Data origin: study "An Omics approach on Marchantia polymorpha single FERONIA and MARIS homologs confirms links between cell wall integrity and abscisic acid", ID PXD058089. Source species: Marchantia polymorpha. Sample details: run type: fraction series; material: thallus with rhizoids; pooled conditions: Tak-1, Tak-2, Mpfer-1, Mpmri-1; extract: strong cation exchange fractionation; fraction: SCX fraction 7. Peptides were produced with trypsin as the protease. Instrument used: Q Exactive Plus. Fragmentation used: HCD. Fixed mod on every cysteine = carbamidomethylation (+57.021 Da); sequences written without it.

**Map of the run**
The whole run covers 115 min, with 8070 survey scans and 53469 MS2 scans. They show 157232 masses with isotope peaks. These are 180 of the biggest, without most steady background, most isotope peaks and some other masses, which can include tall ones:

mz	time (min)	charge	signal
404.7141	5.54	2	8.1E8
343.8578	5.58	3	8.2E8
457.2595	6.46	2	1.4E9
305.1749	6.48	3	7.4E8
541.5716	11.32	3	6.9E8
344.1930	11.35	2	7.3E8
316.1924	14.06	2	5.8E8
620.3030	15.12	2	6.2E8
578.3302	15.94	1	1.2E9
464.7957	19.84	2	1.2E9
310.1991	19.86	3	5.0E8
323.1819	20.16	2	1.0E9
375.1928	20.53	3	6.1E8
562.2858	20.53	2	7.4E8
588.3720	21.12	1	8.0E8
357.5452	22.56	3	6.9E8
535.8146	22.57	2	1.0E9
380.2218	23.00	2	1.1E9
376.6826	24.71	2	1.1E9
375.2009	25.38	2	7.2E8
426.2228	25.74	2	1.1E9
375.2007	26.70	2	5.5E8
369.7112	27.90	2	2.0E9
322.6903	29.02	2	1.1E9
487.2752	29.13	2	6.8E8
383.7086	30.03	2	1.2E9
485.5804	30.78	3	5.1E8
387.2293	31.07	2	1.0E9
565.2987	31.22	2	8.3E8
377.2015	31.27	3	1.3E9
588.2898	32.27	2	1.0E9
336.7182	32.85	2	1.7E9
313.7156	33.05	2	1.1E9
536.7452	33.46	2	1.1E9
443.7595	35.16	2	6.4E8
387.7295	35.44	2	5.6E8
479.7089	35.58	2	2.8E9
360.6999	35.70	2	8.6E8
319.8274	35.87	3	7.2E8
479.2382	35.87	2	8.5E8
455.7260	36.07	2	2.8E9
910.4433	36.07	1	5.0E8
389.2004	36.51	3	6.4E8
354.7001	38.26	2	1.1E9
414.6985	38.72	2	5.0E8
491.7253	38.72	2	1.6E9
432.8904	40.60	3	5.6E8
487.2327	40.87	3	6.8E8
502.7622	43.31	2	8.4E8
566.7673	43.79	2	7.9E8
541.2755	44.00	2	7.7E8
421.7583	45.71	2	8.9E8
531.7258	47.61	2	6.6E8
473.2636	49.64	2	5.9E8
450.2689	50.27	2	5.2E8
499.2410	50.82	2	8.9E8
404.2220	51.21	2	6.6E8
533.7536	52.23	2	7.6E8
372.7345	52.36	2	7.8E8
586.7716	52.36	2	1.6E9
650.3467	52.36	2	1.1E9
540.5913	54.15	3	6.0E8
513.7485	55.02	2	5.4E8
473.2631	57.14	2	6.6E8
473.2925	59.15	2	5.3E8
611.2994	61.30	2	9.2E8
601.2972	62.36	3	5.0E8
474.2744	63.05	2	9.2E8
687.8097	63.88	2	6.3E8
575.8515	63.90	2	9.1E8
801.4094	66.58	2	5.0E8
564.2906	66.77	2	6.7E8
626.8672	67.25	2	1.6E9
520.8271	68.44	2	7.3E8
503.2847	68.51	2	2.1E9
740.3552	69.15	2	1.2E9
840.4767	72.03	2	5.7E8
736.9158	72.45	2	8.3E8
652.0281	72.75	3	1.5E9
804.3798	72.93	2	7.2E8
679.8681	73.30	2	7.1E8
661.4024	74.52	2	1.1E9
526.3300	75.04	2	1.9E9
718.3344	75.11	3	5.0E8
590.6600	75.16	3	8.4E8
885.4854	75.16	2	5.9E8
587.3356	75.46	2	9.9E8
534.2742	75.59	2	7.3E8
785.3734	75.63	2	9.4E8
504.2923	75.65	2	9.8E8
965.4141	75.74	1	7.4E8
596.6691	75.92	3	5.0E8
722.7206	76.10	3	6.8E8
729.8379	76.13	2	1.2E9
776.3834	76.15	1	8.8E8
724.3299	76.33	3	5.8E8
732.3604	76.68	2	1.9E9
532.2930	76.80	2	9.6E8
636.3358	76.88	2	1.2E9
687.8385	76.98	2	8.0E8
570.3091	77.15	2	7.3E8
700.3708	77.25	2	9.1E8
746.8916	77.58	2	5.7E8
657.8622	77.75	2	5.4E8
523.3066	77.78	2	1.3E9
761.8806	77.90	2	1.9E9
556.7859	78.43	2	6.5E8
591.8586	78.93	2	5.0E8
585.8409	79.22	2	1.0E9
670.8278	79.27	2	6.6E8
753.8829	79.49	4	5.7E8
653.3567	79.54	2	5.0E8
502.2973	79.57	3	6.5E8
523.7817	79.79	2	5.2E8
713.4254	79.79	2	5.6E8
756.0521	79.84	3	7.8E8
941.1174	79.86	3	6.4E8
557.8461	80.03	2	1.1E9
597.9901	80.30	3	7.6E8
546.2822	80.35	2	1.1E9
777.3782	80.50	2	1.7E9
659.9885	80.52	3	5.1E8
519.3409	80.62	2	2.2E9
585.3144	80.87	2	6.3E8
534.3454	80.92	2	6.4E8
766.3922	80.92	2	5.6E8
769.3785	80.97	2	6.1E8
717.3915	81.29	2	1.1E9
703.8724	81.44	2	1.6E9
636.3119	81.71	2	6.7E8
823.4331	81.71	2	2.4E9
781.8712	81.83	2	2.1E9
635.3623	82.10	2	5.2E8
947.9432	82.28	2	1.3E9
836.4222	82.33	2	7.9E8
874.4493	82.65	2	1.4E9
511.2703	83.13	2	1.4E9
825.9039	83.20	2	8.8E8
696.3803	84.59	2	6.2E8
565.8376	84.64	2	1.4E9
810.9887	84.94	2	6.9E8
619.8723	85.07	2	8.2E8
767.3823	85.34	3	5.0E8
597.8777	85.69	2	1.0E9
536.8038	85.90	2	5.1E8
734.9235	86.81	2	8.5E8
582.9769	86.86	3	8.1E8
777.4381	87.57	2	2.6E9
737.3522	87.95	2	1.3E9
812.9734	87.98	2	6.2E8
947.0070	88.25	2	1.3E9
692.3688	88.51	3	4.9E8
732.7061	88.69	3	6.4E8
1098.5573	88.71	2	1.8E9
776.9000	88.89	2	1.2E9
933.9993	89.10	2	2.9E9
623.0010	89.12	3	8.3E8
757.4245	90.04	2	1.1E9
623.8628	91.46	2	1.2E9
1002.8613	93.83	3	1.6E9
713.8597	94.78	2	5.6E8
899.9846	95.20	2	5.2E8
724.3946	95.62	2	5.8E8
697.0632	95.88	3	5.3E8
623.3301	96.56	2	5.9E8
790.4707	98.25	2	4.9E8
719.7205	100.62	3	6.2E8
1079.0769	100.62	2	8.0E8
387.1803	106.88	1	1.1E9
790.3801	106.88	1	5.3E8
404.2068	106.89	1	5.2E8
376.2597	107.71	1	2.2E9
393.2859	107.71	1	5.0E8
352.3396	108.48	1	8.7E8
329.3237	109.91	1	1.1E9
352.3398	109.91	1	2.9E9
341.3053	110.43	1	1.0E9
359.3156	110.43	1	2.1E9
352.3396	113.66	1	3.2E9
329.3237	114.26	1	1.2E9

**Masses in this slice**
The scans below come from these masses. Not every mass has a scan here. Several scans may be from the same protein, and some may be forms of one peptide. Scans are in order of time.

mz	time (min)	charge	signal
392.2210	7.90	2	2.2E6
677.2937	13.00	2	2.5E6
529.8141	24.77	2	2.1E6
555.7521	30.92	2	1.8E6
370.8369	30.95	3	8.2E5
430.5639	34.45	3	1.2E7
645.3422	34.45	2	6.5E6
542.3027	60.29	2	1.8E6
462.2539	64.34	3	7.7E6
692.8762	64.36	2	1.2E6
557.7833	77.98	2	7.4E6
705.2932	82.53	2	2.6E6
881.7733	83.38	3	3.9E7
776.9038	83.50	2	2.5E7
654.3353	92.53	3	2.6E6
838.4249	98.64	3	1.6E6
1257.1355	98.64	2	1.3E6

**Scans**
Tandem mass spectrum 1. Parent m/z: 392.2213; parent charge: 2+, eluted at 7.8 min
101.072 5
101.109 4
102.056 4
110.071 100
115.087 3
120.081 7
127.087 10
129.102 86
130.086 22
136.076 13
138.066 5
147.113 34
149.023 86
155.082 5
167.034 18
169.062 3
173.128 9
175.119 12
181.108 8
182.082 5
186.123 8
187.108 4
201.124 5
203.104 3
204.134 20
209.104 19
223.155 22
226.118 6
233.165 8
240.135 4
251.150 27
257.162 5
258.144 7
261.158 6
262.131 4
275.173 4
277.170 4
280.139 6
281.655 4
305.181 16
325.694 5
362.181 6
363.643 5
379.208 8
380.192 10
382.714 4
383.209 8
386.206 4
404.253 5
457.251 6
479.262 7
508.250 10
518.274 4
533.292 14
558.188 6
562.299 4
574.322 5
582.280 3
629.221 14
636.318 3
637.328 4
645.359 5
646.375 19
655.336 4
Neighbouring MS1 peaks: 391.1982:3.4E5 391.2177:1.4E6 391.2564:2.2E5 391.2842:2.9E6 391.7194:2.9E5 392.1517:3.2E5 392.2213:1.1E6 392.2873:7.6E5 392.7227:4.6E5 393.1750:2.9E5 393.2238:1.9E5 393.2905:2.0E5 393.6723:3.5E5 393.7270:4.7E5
Ions assigned:
* 101.109 = imm(K)
* 102.056 = imm(E)
* 110.071 = imm(H)
* 129.102 = y1-H2O
* 130.086 = y1-NH3
* 147.113 = y1
* 173.128 = int VT-CO
* 186.123 = y2-H2O
* 187.108 = y2-NH3
* 201.124 = int VT
* 204.134 = y2
* 223.155 = a2
* 240.135 = b4++
* 251.150 = b2
* 258.144 = y5-H2O++
* 281.655 = b5-H2O++
* 305.181 = y3
* 362.181 = b3-H2O
* 380.192 = b3
* 404.253 = y4
* 479.262 = b4
* 533.292 = y5
* 562.299 = b5-H2O
* 637.328 = b6
* 646.375 = y6
Peptide: HLEVTGK (0.99)
From: glutamine--tRNA ligase (AXG93_1615s1570, A0A176VVR5)

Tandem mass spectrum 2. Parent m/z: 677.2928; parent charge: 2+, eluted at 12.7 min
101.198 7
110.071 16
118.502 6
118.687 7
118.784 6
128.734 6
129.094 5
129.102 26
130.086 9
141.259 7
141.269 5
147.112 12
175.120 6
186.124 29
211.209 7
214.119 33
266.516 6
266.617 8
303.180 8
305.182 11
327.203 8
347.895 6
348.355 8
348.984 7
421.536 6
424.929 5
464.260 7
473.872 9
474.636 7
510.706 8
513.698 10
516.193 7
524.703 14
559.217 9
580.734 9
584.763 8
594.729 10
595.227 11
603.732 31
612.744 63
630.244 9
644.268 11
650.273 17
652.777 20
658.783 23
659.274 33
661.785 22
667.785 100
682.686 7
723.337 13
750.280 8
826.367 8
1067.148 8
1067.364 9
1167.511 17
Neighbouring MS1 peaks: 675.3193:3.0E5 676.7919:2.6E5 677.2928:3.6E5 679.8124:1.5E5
Ions assigned: none
Peptide: no confident match

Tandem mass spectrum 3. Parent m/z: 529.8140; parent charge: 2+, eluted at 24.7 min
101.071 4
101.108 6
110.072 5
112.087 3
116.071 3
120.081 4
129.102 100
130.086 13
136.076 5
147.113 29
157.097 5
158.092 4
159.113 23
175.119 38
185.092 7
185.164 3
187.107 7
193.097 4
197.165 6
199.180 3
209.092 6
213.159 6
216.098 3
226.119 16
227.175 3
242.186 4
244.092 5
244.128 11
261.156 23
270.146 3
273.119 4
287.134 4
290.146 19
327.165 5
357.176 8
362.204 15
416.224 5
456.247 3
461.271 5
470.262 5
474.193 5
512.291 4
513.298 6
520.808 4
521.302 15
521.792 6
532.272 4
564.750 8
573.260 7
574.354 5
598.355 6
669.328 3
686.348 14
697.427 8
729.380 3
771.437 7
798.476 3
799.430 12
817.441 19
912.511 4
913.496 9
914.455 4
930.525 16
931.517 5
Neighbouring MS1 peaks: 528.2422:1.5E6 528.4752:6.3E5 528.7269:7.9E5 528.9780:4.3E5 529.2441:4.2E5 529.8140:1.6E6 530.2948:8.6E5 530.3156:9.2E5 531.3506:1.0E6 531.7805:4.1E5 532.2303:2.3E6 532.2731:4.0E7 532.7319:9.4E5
Ions assigned:
* 101.108 = a1
* 129.102 = y1-H2O
* 130.086 = y1-NH3
* 147.113 = y1
* 242.186 = b2
* 244.128 = y2-NH3
* 261.156 = y2
* 357.176 = int LNE
* 362.204 = y3
* 456.247 = int NELV
* 461.271 = y4
* 470.262 = int LNEL
* 520.808 = prec-H2O++
* 521.302 = prec-NH3++
* 574.354 = y5
* 598.355 = b5
* 697.427 = b6
* 798.476 = b7
* 799.430 = y7-H2O
* 817.441 = y7
* 912.511 = b8
* 913.496 = y8-NH3
* 930.525 = y8
Peptide: KLNELVTNK (0.99)
From: glutamine--tRNA ligase (AXG93_1615s1570, A0A176VVR5)

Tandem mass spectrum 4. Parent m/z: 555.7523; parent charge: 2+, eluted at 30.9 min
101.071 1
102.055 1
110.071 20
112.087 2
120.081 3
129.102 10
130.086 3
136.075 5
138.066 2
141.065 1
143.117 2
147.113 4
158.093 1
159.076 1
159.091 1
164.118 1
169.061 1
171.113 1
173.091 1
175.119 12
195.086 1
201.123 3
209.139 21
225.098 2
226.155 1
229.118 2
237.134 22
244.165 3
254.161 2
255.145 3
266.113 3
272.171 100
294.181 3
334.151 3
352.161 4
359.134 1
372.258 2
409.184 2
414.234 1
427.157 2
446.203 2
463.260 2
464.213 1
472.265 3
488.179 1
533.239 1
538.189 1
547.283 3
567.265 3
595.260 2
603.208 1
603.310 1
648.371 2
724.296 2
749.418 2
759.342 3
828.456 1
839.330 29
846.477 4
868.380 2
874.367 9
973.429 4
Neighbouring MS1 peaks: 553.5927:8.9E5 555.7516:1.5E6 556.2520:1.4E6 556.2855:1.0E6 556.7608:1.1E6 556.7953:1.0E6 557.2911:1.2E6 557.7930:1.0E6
Ions assigned:
* 102.055 = imm(E)
* 110.071 = imm(H)
* 112.087 = imm(R-NH3)
* 158.093 = y1-NH3
* 159.091 = imm(W)
* 175.119 = y1
* 209.139 = a2
* 237.134 = b2
* 254.161 = y2-H2O
* 255.145 = y2-NH3
* 272.171 = y2
* 334.151 = b3-H2O
* 352.161 = b3
* 359.134 = int DGW
* 409.184 = b4
* 488.179 = int DGWE
* 567.265 = a5
* 595.260 = b5
* 724.296 = b6
* 759.342 = y6
* 839.330 = b7
* 874.367 = y7
* 973.429 = y8
Peptide: HVDGWEDPR (0.99)
From: glutamine--tRNA ligase (AXG93_1615s1570, A0A176VVR5)

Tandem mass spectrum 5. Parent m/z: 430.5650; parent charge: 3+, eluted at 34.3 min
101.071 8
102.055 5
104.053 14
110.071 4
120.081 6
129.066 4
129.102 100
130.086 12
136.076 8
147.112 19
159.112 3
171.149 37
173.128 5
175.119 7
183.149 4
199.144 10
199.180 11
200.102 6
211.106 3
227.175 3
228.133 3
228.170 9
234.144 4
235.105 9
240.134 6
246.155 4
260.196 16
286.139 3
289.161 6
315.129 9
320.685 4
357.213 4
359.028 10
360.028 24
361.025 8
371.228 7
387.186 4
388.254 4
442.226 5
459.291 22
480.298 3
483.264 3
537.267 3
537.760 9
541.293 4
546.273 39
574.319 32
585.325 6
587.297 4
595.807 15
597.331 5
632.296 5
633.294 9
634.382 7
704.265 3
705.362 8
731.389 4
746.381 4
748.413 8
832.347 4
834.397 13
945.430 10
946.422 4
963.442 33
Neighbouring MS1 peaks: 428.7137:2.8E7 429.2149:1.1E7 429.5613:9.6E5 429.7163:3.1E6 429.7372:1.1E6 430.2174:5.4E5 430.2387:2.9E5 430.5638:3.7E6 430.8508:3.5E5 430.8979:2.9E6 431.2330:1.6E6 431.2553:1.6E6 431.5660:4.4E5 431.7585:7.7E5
Ions assigned:
* 101.071 = imm(Q)
* 102.055 = imm(E)
* 104.053 = imm(M)
* 129.102 = y1-H2O
* 130.086 = y1-NH3
* 147.112 = y1
* 171.149 = a2
* 199.144 = b2
* 200.102 = int AQ
* 228.170 = int VK
* 260.196 = y2
* 315.129 = int DAQ
* 357.213 = int VKE
* 371.228 = y3-NH3
* 387.186 = int KEE
* 388.254 = y3
* 459.291 = y4
* 537.267 = y9-H2O++
* 537.760 = y9-NH3++
* 546.273 = y9++
* 574.319 = y5
* 585.325 = b5
* 587.297 = y10-NH3++
* 595.807 = y10++
* 705.362 = y6
* 834.397 = y7
* 945.430 = y8-H2O
* 946.422 = y8-NH3
* 963.442 = y8
Peptide: VVKEEMDAQLK (0.99)
From: glutamine--tRNA ligase (AXG93_1615s1570, A0A176VVR5)

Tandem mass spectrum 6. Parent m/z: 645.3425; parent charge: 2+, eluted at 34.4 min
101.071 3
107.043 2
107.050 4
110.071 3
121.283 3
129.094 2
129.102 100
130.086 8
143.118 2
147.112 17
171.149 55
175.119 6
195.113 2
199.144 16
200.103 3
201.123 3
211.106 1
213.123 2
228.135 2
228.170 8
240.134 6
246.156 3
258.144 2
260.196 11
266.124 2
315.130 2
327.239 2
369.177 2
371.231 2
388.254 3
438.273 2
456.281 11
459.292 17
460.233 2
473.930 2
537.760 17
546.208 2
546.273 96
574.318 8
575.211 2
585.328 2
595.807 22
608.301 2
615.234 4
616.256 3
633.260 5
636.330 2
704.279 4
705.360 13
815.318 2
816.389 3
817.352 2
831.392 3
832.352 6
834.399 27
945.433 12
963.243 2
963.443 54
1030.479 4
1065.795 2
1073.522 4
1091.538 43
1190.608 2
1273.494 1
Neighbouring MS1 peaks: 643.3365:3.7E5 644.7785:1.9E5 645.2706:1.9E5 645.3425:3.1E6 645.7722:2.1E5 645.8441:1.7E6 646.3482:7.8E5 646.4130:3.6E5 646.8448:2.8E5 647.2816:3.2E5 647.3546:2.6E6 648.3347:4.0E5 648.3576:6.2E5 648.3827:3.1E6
Same neutral mass as scan 5, at another charge and at about the same time. Shared peaks include scan 5's y3, y4, y5, y6, y7, y8, y9++ and y10++.
Ions assigned:
* 101.071 = imm(Q)
* 129.102 = y1-H2O
* 130.086 = y1-NH3
* 147.112 = y1
* 171.149 = a2
* 199.144 = b2
* 200.103 = int AQ
* 228.170 = int VK
* 240.134 = int KE-H2O
* 258.144 = int KE
* 260.196 = y2
* 315.130 = int DAQ
* 327.239 = b3
* 371.231 = y3-NH3
* 388.254 = y3
* 438.273 = b4-H2O
* 456.281 = b4
* 459.292 = y4
* 537.760 = y9-NH3++
* 546.273 = y9++
* 574.318 = y5
* 585.328 = b5
* 595.807 = y10++
* 636.330 = prec-H2O++
* 705.360 = y6
* 816.389 = y7-H2O
* 831.392 = b7
* 834.399 = y7
* 945.433 = y8-H2O
* 963.443 = y8
* 1030.479 = b9
* 1073.522 = y9-H2O
* 1091.538 = y9
* 1190.608 = y10
Peptide: VVKEEMDAQLK (0.99)
From: glutamine--tRNA ligase (AXG93_1615s1570, A0A176VVR5)

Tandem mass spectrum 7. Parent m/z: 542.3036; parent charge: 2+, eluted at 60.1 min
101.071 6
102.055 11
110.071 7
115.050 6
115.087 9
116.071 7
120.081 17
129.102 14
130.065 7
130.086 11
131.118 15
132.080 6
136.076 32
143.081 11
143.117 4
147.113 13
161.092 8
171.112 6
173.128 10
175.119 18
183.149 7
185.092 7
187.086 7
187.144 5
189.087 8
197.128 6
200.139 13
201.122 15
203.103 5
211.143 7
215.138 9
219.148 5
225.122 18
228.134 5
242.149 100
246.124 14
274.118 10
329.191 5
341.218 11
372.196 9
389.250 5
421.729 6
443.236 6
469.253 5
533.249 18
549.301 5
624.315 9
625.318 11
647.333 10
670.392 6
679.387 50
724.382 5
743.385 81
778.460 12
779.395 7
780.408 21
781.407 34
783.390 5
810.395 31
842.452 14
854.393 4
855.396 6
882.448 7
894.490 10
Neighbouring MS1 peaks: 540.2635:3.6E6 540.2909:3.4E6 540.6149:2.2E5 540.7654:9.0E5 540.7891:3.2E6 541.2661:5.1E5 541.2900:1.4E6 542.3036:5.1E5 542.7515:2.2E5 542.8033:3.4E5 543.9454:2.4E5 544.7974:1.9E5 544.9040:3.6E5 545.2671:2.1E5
Ions assigned:
* 101.071 = imm(Q)
* 175.119 = y1
* 225.122 = b2-NH3
* 242.149 = b2
* 341.218 = b3
* 372.196 = y6++
* 421.729 = y7++
* 469.253 = y4-CH4SO
* 533.249 = y4
* 679.387 = y6-CH4SO
* 743.385 = y6
* 778.460 = y7-CH4SO
* 842.452 = y7
Peptide: LQVPIPM(ox)NR (0.45)
From: MOSC domain-containing protein (AXG93_4666s1320, A0A176W3I8), if the peptide is right

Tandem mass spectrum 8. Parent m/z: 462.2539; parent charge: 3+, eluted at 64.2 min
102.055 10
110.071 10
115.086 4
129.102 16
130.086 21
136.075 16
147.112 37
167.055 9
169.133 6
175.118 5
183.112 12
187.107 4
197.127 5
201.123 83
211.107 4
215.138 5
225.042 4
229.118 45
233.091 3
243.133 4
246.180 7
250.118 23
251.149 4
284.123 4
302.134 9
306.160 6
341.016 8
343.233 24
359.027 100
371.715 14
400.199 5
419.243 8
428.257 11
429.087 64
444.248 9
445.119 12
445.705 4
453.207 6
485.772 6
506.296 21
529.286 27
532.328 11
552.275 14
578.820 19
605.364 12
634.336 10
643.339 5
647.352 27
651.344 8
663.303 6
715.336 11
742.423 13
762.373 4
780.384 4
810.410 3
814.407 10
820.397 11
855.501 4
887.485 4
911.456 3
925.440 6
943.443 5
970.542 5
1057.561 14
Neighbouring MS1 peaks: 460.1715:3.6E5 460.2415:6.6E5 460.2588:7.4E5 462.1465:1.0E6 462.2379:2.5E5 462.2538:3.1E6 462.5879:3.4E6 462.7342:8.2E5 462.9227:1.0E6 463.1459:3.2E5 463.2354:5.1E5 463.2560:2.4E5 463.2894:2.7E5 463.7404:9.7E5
Ions assigned:
* 102.055 = imm(E)
* 110.071 = imm(H)
* 129.102 = y1-H2O
* 130.086 = y1-NH3
* 136.075 = imm(Y)
* 147.112 = y1
* 169.133 = int PV-CO
* 187.107 = int VS
* 197.127 = int PV
* 201.123 = a2
* 211.107 = b2-H2O
* 229.118 = b2
* 246.180 = y2
* 251.149 = int IH
* 284.123 = int VSD-H2O
* 302.134 = int VSD
* 343.233 = y3
* 371.715 = y6++
* 400.199 = int HVY
* 428.257 = y7++
* 453.207 = int SDIH
* 485.772 = y8++
* 506.296 = y4
* 529.286 = y9++
* 578.820 = y10++
* 605.364 = y5
* 634.336 = y11-H2O++
* 742.423 = y6
* 762.373 = b7-H2O
* 780.384 = b7
* 855.501 = y7
* 970.542 = y8
* 1057.561 = y9
Peptide: VEVSDIHVYPVK (0.99)
From: MOSC domain-containing protein (AXG93_4666s1320, A0A176W3I8)

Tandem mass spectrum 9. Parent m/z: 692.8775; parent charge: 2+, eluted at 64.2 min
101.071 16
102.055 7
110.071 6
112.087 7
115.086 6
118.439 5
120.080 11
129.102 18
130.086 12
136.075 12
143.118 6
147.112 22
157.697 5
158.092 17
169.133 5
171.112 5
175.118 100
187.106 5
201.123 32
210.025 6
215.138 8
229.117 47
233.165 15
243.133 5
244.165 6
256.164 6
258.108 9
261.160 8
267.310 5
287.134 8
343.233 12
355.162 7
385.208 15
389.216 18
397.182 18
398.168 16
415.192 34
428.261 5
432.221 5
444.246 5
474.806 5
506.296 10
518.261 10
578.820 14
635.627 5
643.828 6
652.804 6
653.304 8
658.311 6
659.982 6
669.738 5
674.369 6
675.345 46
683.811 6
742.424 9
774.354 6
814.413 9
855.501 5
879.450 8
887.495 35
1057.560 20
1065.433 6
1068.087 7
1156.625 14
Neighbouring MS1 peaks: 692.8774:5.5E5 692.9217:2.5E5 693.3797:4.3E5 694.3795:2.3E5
Same neutral mass as scan 8, in a different charge state and at about the same time. Shared peaks include scan 8's y1, y3, y4, y6, y7, y7++, y9 and y10++.
Ions assigned:
* 102.055 = imm(E)
* 110.071 = imm(H)
* 129.102 = y1-H2O
* 130.086 = y1-NH3
* 136.075 = imm(Y)
* 147.112 = y1
* 201.123 = a2
* 229.117 = b2
* 343.233 = y3
* 428.261 = y7++
* 506.296 = y4
* 578.820 = y10++
* 742.424 = y6
* 855.501 = y7
* 879.450 = b8
* 1057.560 = y9
* 1156.625 = y10
Peptide: VEVSDIHVYPVK (0.99)
From: MOSC domain-containing protein (AXG93_4666s1320, A0A176W3I8)

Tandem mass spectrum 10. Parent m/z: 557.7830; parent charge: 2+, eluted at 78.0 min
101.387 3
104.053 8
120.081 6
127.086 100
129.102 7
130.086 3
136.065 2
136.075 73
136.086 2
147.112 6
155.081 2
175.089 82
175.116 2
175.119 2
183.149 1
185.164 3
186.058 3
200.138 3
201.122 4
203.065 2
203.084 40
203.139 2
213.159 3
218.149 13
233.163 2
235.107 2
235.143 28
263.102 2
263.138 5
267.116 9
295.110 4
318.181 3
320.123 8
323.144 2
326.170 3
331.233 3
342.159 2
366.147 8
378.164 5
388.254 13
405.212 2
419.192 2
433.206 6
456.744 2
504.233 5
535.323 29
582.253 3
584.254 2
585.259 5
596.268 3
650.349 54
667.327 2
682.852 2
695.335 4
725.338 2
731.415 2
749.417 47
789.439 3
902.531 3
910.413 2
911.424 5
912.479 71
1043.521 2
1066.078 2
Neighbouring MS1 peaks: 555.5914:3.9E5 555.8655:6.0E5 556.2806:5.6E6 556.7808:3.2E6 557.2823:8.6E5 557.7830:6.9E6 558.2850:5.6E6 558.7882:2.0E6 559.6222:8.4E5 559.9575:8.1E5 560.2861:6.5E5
Ions assigned:
* 104.053 = imm(M)
* 120.081 = imm(F)
* 129.102 = y1-H2O
* 130.086 = y1-NH3
* 136.075 = imm(Y)
* 147.112 = y1
* 175.089 = a2
* 200.138 = y2-H2O
* 201.122 = y2-NH3
* 203.084 = b2
* 218.149 = y2
* 235.107 = int DF-CO
* 235.143 = int YV-CO
* 263.102 = int DF
* 263.138 = int YV
* 267.116 = int MY-CO
* 295.110 = int MY
* 318.181 = int FGL
* 320.123 = int DFG
* 331.233 = y3
* 366.147 = b3
* 378.164 = int YVD
* 388.254 = y4
* 419.192 = int VDFG
* 433.206 = int DFGL
* 456.744 = y8++
* 535.323 = y5
* 650.349 = y6
* 749.417 = y7
* 912.479 = y8
* 1043.521 = y9
Peptide: AMYVDFGLAK (0.99)
From: glutamine--tRNA ligase (AXG93_1615s1570, A0A176VVR5)

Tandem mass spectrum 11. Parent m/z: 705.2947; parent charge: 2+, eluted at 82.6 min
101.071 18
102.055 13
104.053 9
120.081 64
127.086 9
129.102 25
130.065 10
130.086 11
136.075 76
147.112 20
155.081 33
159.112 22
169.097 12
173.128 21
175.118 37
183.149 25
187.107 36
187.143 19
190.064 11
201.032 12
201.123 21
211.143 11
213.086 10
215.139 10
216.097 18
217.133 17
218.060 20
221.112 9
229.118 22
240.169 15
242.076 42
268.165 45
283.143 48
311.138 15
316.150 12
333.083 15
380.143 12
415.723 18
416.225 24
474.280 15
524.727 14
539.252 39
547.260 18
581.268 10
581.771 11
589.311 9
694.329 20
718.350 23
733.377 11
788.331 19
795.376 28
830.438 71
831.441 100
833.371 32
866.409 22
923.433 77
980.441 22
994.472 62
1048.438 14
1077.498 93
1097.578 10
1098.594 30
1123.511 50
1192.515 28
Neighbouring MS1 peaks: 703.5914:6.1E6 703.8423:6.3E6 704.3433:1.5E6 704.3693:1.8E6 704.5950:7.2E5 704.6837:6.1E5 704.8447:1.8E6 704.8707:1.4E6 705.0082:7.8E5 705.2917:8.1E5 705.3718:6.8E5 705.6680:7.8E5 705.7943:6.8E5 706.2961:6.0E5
Ions assigned:
* 102.055 = imm(E)
* 120.081 = imm(F)
* 175.118 = y1
* 190.064 = a2
* 218.060 = b2
* 333.083 = b3
* 474.280 = y3
* 539.252 = y8++
* 589.311 = y4
* 718.350 = y5
* 833.371 = y6
* 980.441 = y7
* 1077.498 = y8
* 1192.515 = y9
Peptide: GCDPFDEDLWR (0.99)
From: MOSC domain-containing protein (AXG93_4666s1320, A0A176W3I8)

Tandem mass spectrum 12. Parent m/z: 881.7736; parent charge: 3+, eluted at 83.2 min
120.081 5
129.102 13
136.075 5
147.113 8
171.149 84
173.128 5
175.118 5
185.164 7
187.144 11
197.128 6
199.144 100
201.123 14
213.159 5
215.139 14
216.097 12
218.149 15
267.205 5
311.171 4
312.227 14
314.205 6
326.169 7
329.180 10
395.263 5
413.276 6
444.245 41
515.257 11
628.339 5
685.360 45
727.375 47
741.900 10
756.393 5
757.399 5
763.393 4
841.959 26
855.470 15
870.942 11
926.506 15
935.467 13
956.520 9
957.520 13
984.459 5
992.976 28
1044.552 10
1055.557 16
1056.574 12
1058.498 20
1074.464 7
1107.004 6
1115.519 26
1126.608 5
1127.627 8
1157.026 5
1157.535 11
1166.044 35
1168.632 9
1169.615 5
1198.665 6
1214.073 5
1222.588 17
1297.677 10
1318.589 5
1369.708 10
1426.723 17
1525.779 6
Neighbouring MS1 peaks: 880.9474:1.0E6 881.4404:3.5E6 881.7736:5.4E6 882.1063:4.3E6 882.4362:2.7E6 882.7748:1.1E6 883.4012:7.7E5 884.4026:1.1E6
Ions assigned:
* 129.102 = y1-H2O
* 147.113 = y1
* 171.149 = a2
* 185.164 = int VI-CO
* 187.144 = int IT-CO
* 197.128 = int IT-H2O
* 199.144 = b2
* 201.123 = y2-NH3
* 213.159 = int VI
* 215.139 = int IT
* 216.097 = int TN
* 218.149 = y2
* 312.227 = b3
* 314.205 = int VIT
* 329.180 = y3-H2O
* 395.263 = b4-H2O
* 413.276 = b4
* 444.245 = y4
* 727.375 = y6
* 763.393 = y13++
* 855.470 = y7
* 870.942 = y15++
* 926.506 = y8
* 935.467 = y16++
* 984.459 = y17-NH3++
* 992.976 = y17++
* 1055.557 = y9
* 1058.498 = y18++
* 1107.004 = y19-NH3++
* 1115.519 = y19++
* 1157.026 = y20-H2O++
* 1157.535 = y20-NH3++
* 1166.044 = y20++
* 1168.632 = y10
* 1214.073 = y21-NH3++
* 1222.588 = y21++
* 1297.677 = y11
* 1426.723 = y12
* 1525.779 = y13
Peptide: VVITNMDENTVEELEAKPWPEAK with an M+1 precursor (0.99)
From: glutamine--tRNA ligase (AXG93_1615s1570, A0A176VVR5)

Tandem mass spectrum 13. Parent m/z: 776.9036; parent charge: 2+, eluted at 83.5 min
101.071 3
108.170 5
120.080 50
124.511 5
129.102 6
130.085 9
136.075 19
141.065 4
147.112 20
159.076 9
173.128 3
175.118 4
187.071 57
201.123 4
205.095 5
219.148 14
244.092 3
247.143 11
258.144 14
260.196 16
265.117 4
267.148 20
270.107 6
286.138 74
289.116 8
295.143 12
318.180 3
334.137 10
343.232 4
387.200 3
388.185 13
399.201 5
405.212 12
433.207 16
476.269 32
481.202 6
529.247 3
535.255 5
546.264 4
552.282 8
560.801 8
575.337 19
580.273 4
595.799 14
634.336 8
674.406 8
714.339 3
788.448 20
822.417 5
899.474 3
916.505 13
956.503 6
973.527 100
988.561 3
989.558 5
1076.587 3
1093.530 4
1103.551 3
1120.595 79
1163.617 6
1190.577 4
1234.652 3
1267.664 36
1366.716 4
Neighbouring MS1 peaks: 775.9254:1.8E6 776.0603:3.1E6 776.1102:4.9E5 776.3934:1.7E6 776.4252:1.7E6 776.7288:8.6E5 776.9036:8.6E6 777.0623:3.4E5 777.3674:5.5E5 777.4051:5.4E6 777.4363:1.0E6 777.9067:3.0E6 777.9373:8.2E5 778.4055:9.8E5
Ions assigned:
* 101.071 = imm(Q)
* 120.080 = imm(F)
* 129.102 = y1-H2O
* 130.085 = y1-NH3
* 147.112 = y1
* 159.076 = a2
* 187.071 = b2
* 205.095 = int FG
* 219.148 = int VF-CO
* 247.143 = int VF
* 258.144 = a3
* 260.196 = y2
* 267.148 = int FF-CO
* 286.138 = b3
* 295.143 = int FF
* 405.212 = a4
* 433.207 = b4
* 476.269 = y4
* 552.282 = y10-NH3++
* 560.801 = y10++
* 575.337 = y5
* 580.273 = b5
* 634.336 = y11++
* 674.406 = y6
* 788.448 = y7
* 899.474 = y8-NH3
* 916.505 = y8
* 956.503 = y9-NH3
* 973.527 = y9
* 1120.595 = y10
* 1267.664 = y11
Peptide: GEVFFGQNVVSEIK (0.99)
From: MOSC domain-containing protein (AXG93_4666s1320, A0A176W3I8)

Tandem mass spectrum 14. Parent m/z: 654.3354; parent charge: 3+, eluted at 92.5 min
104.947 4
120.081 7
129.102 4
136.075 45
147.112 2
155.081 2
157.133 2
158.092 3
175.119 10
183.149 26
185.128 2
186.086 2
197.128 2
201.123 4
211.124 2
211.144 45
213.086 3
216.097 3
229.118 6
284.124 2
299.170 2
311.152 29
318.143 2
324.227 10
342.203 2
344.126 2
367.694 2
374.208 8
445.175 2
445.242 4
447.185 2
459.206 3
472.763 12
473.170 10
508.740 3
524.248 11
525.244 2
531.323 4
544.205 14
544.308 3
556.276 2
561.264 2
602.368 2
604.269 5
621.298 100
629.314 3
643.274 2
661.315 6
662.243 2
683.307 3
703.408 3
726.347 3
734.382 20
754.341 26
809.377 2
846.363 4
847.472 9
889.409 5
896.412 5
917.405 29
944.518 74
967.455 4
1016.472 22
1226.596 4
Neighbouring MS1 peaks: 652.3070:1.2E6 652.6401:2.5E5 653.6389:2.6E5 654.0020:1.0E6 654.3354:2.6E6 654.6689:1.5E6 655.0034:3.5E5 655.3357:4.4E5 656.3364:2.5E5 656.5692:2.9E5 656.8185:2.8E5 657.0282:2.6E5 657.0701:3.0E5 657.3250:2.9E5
Ions assigned:
* 136.075 = imm(Y)
* 155.081 = int PG
* 158.092 = y1-NH3
* 175.119 = y1
* 183.149 = int PL-CO
* 197.128 = int VP
* 211.144 = int PL
* 213.086 = int PD
* 284.124 = b3
* 311.152 = y5++
* 318.143 = int PGY
* 324.227 = int PLL
* 344.126 = int PDM
* 367.694 = y6++
* 374.208 = int PLY
* 447.185 = int PGYE
* 472.763 = y8++
* 473.170 = int PDME
* 524.248 = y4
* 544.205 = b5
* 604.269 = y5-NH3
* 621.298 = y5
* 683.307 = int PDMEPL
* 726.347 = a7
* 734.382 = y6
* 754.341 = b7
* 847.472 = y7
* 889.409 = a8
* 917.405 = b8
* 944.518 = y8
* 1016.472 = b9
Peptide: APDMEPLYVPLLPGYER with an M+1 precursor (0.99)
From: MOSC domain-containing protein (AXG93_4666s1320, A0A176W3I8)

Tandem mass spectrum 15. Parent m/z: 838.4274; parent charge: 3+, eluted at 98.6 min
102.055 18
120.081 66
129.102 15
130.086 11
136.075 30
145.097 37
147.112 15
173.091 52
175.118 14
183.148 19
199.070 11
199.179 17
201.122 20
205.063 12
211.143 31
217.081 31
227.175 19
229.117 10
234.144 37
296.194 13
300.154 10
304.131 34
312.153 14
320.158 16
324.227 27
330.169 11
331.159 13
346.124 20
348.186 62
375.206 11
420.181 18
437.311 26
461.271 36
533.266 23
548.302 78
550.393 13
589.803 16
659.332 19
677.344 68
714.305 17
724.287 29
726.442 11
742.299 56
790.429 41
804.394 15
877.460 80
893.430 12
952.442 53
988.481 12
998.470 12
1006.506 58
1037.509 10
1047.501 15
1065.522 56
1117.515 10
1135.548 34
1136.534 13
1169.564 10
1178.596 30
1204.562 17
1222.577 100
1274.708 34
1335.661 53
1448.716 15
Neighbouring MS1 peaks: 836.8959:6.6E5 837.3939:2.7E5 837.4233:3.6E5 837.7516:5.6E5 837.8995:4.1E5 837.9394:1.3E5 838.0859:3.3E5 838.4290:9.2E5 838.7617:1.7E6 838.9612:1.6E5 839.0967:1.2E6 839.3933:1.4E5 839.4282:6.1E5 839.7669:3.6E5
Ions assigned:
* 102.055 = imm(E)
* 120.081 = imm(F)
* 129.102 = y1-H2O
* 130.086 = y1-NH3
* 136.075 = imm(Y)
* 145.097 = a2
* 147.112 = y1
* 173.091 = b2
* 183.148 = int PI-CO
* 199.070 = int SE-H2O
* 199.179 = int IL-CO
* 201.122 = int IS
* 211.143 = int PI
* 217.081 = int SE
* 227.175 = int IL
* 234.144 = y2
* 320.158 = b3
* 324.227 = int PIL
* 330.169 = y6-H2O++
* 331.159 = y3-NH3
* 346.124 = int SEE
* 348.186 = y3
* 437.311 = int PILI
* 461.271 = y4
* 548.302 = y5
* 550.393 = int PILII
* 659.332 = y6-H2O
* 677.344 = y6
* 714.305 = a7
* 724.287 = b7-H2O
* 742.299 = b7
* 790.429 = y7
* 877.460 = y8
* 952.442 = b9
* 988.481 = y9-H2O
* 1006.506 = y9
* 1047.501 = b10-H2O
* 1065.522 = b10
* 1135.548 = y10
* 1178.596 = b11
* 1204.562 = y11-H2O
* 1222.577 = y11
* 1335.661 = y12
Peptide: TAFSDGYPILIISEESLESLNSK (0.99)
From: MOSC domain-containing protein (AXG93_4666s1320, A0A176W3I8)

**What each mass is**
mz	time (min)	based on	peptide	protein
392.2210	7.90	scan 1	HLEVTGK	glutamine--tRNA ligase (A0A176VVR5)
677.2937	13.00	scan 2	unassigned	-
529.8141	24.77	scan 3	KLNELVTNK	glutamine--tRNA ligase (A0A176VVR5)
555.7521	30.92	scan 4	HVDGWEDPR	glutamine--tRNA ligase (A0A176VVR5)
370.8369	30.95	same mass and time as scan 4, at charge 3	HVDGWEDPR	glutamine--tRNA ligase (A0A176VVR5)
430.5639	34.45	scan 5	VVKEEMDAQLK	glutamine--tRNA ligase (A0A176VVR5)
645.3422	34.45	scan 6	VVKEEMDAQLK	glutamine--tRNA ligase (A0A176VVR5)
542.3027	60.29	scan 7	LQVPIPM(ox)NR (only a guess)	MOSC domain-containing protein (A0A176W3I8), if the peptide is right
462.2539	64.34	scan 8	VEVSDIHVYPVK	MOSC domain-containing protein (A0A176W3I8)
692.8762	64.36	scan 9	VEVSDIHVYPVK	MOSC domain-containing protein (A0A176W3I8)
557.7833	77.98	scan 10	AMYVDFGLAK	glutamine--tRNA ligase (A0A176VVR5)
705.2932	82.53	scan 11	GCDPFDEDLWR	MOSC domain-containing protein (A0A176W3I8)
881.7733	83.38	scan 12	VVITNMDENTVEELEAKPWPEAK with an M+1 precursor	glutamine--tRNA ligase (A0A176VVR5)
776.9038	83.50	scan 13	GEVFFGQNVVSEIK	MOSC domain-containing protein (A0A176W3I8)
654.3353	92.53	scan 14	APDMEPLYVPLLPGYER with an M+1 precursor	MOSC domain-containing protein (A0A176W3I8)
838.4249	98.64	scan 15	TAFSDGYPILIISEESLESLNSK	MOSC domain-containing protein (A0A176W3I8)
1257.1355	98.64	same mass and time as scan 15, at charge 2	TAFSDGYPILIISEESLESLNSK	MOSC domain-containing protein (A0A176W3I8)

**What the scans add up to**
- Scans 1, 3, 4, 5, 6, 10 and 12: 6 peptides of glutamine--tRNA ligase (AXG93_1615s1570, A0A176VVR5). These scans cover residues 175-185, 278-284, 305-314, 525-542 and 604-626 of its 809 residues.
- Scans 8, 9, 11, 13, 14 and 15: 5 peptides of MOSC domain-containing protein (AXG93_4666s1320, A0A176W3I8). These scans cover residues 2-13, 83-99, 157-179, 197-207 and 262-275 of its 305 residues. Scan 7 may belong here too.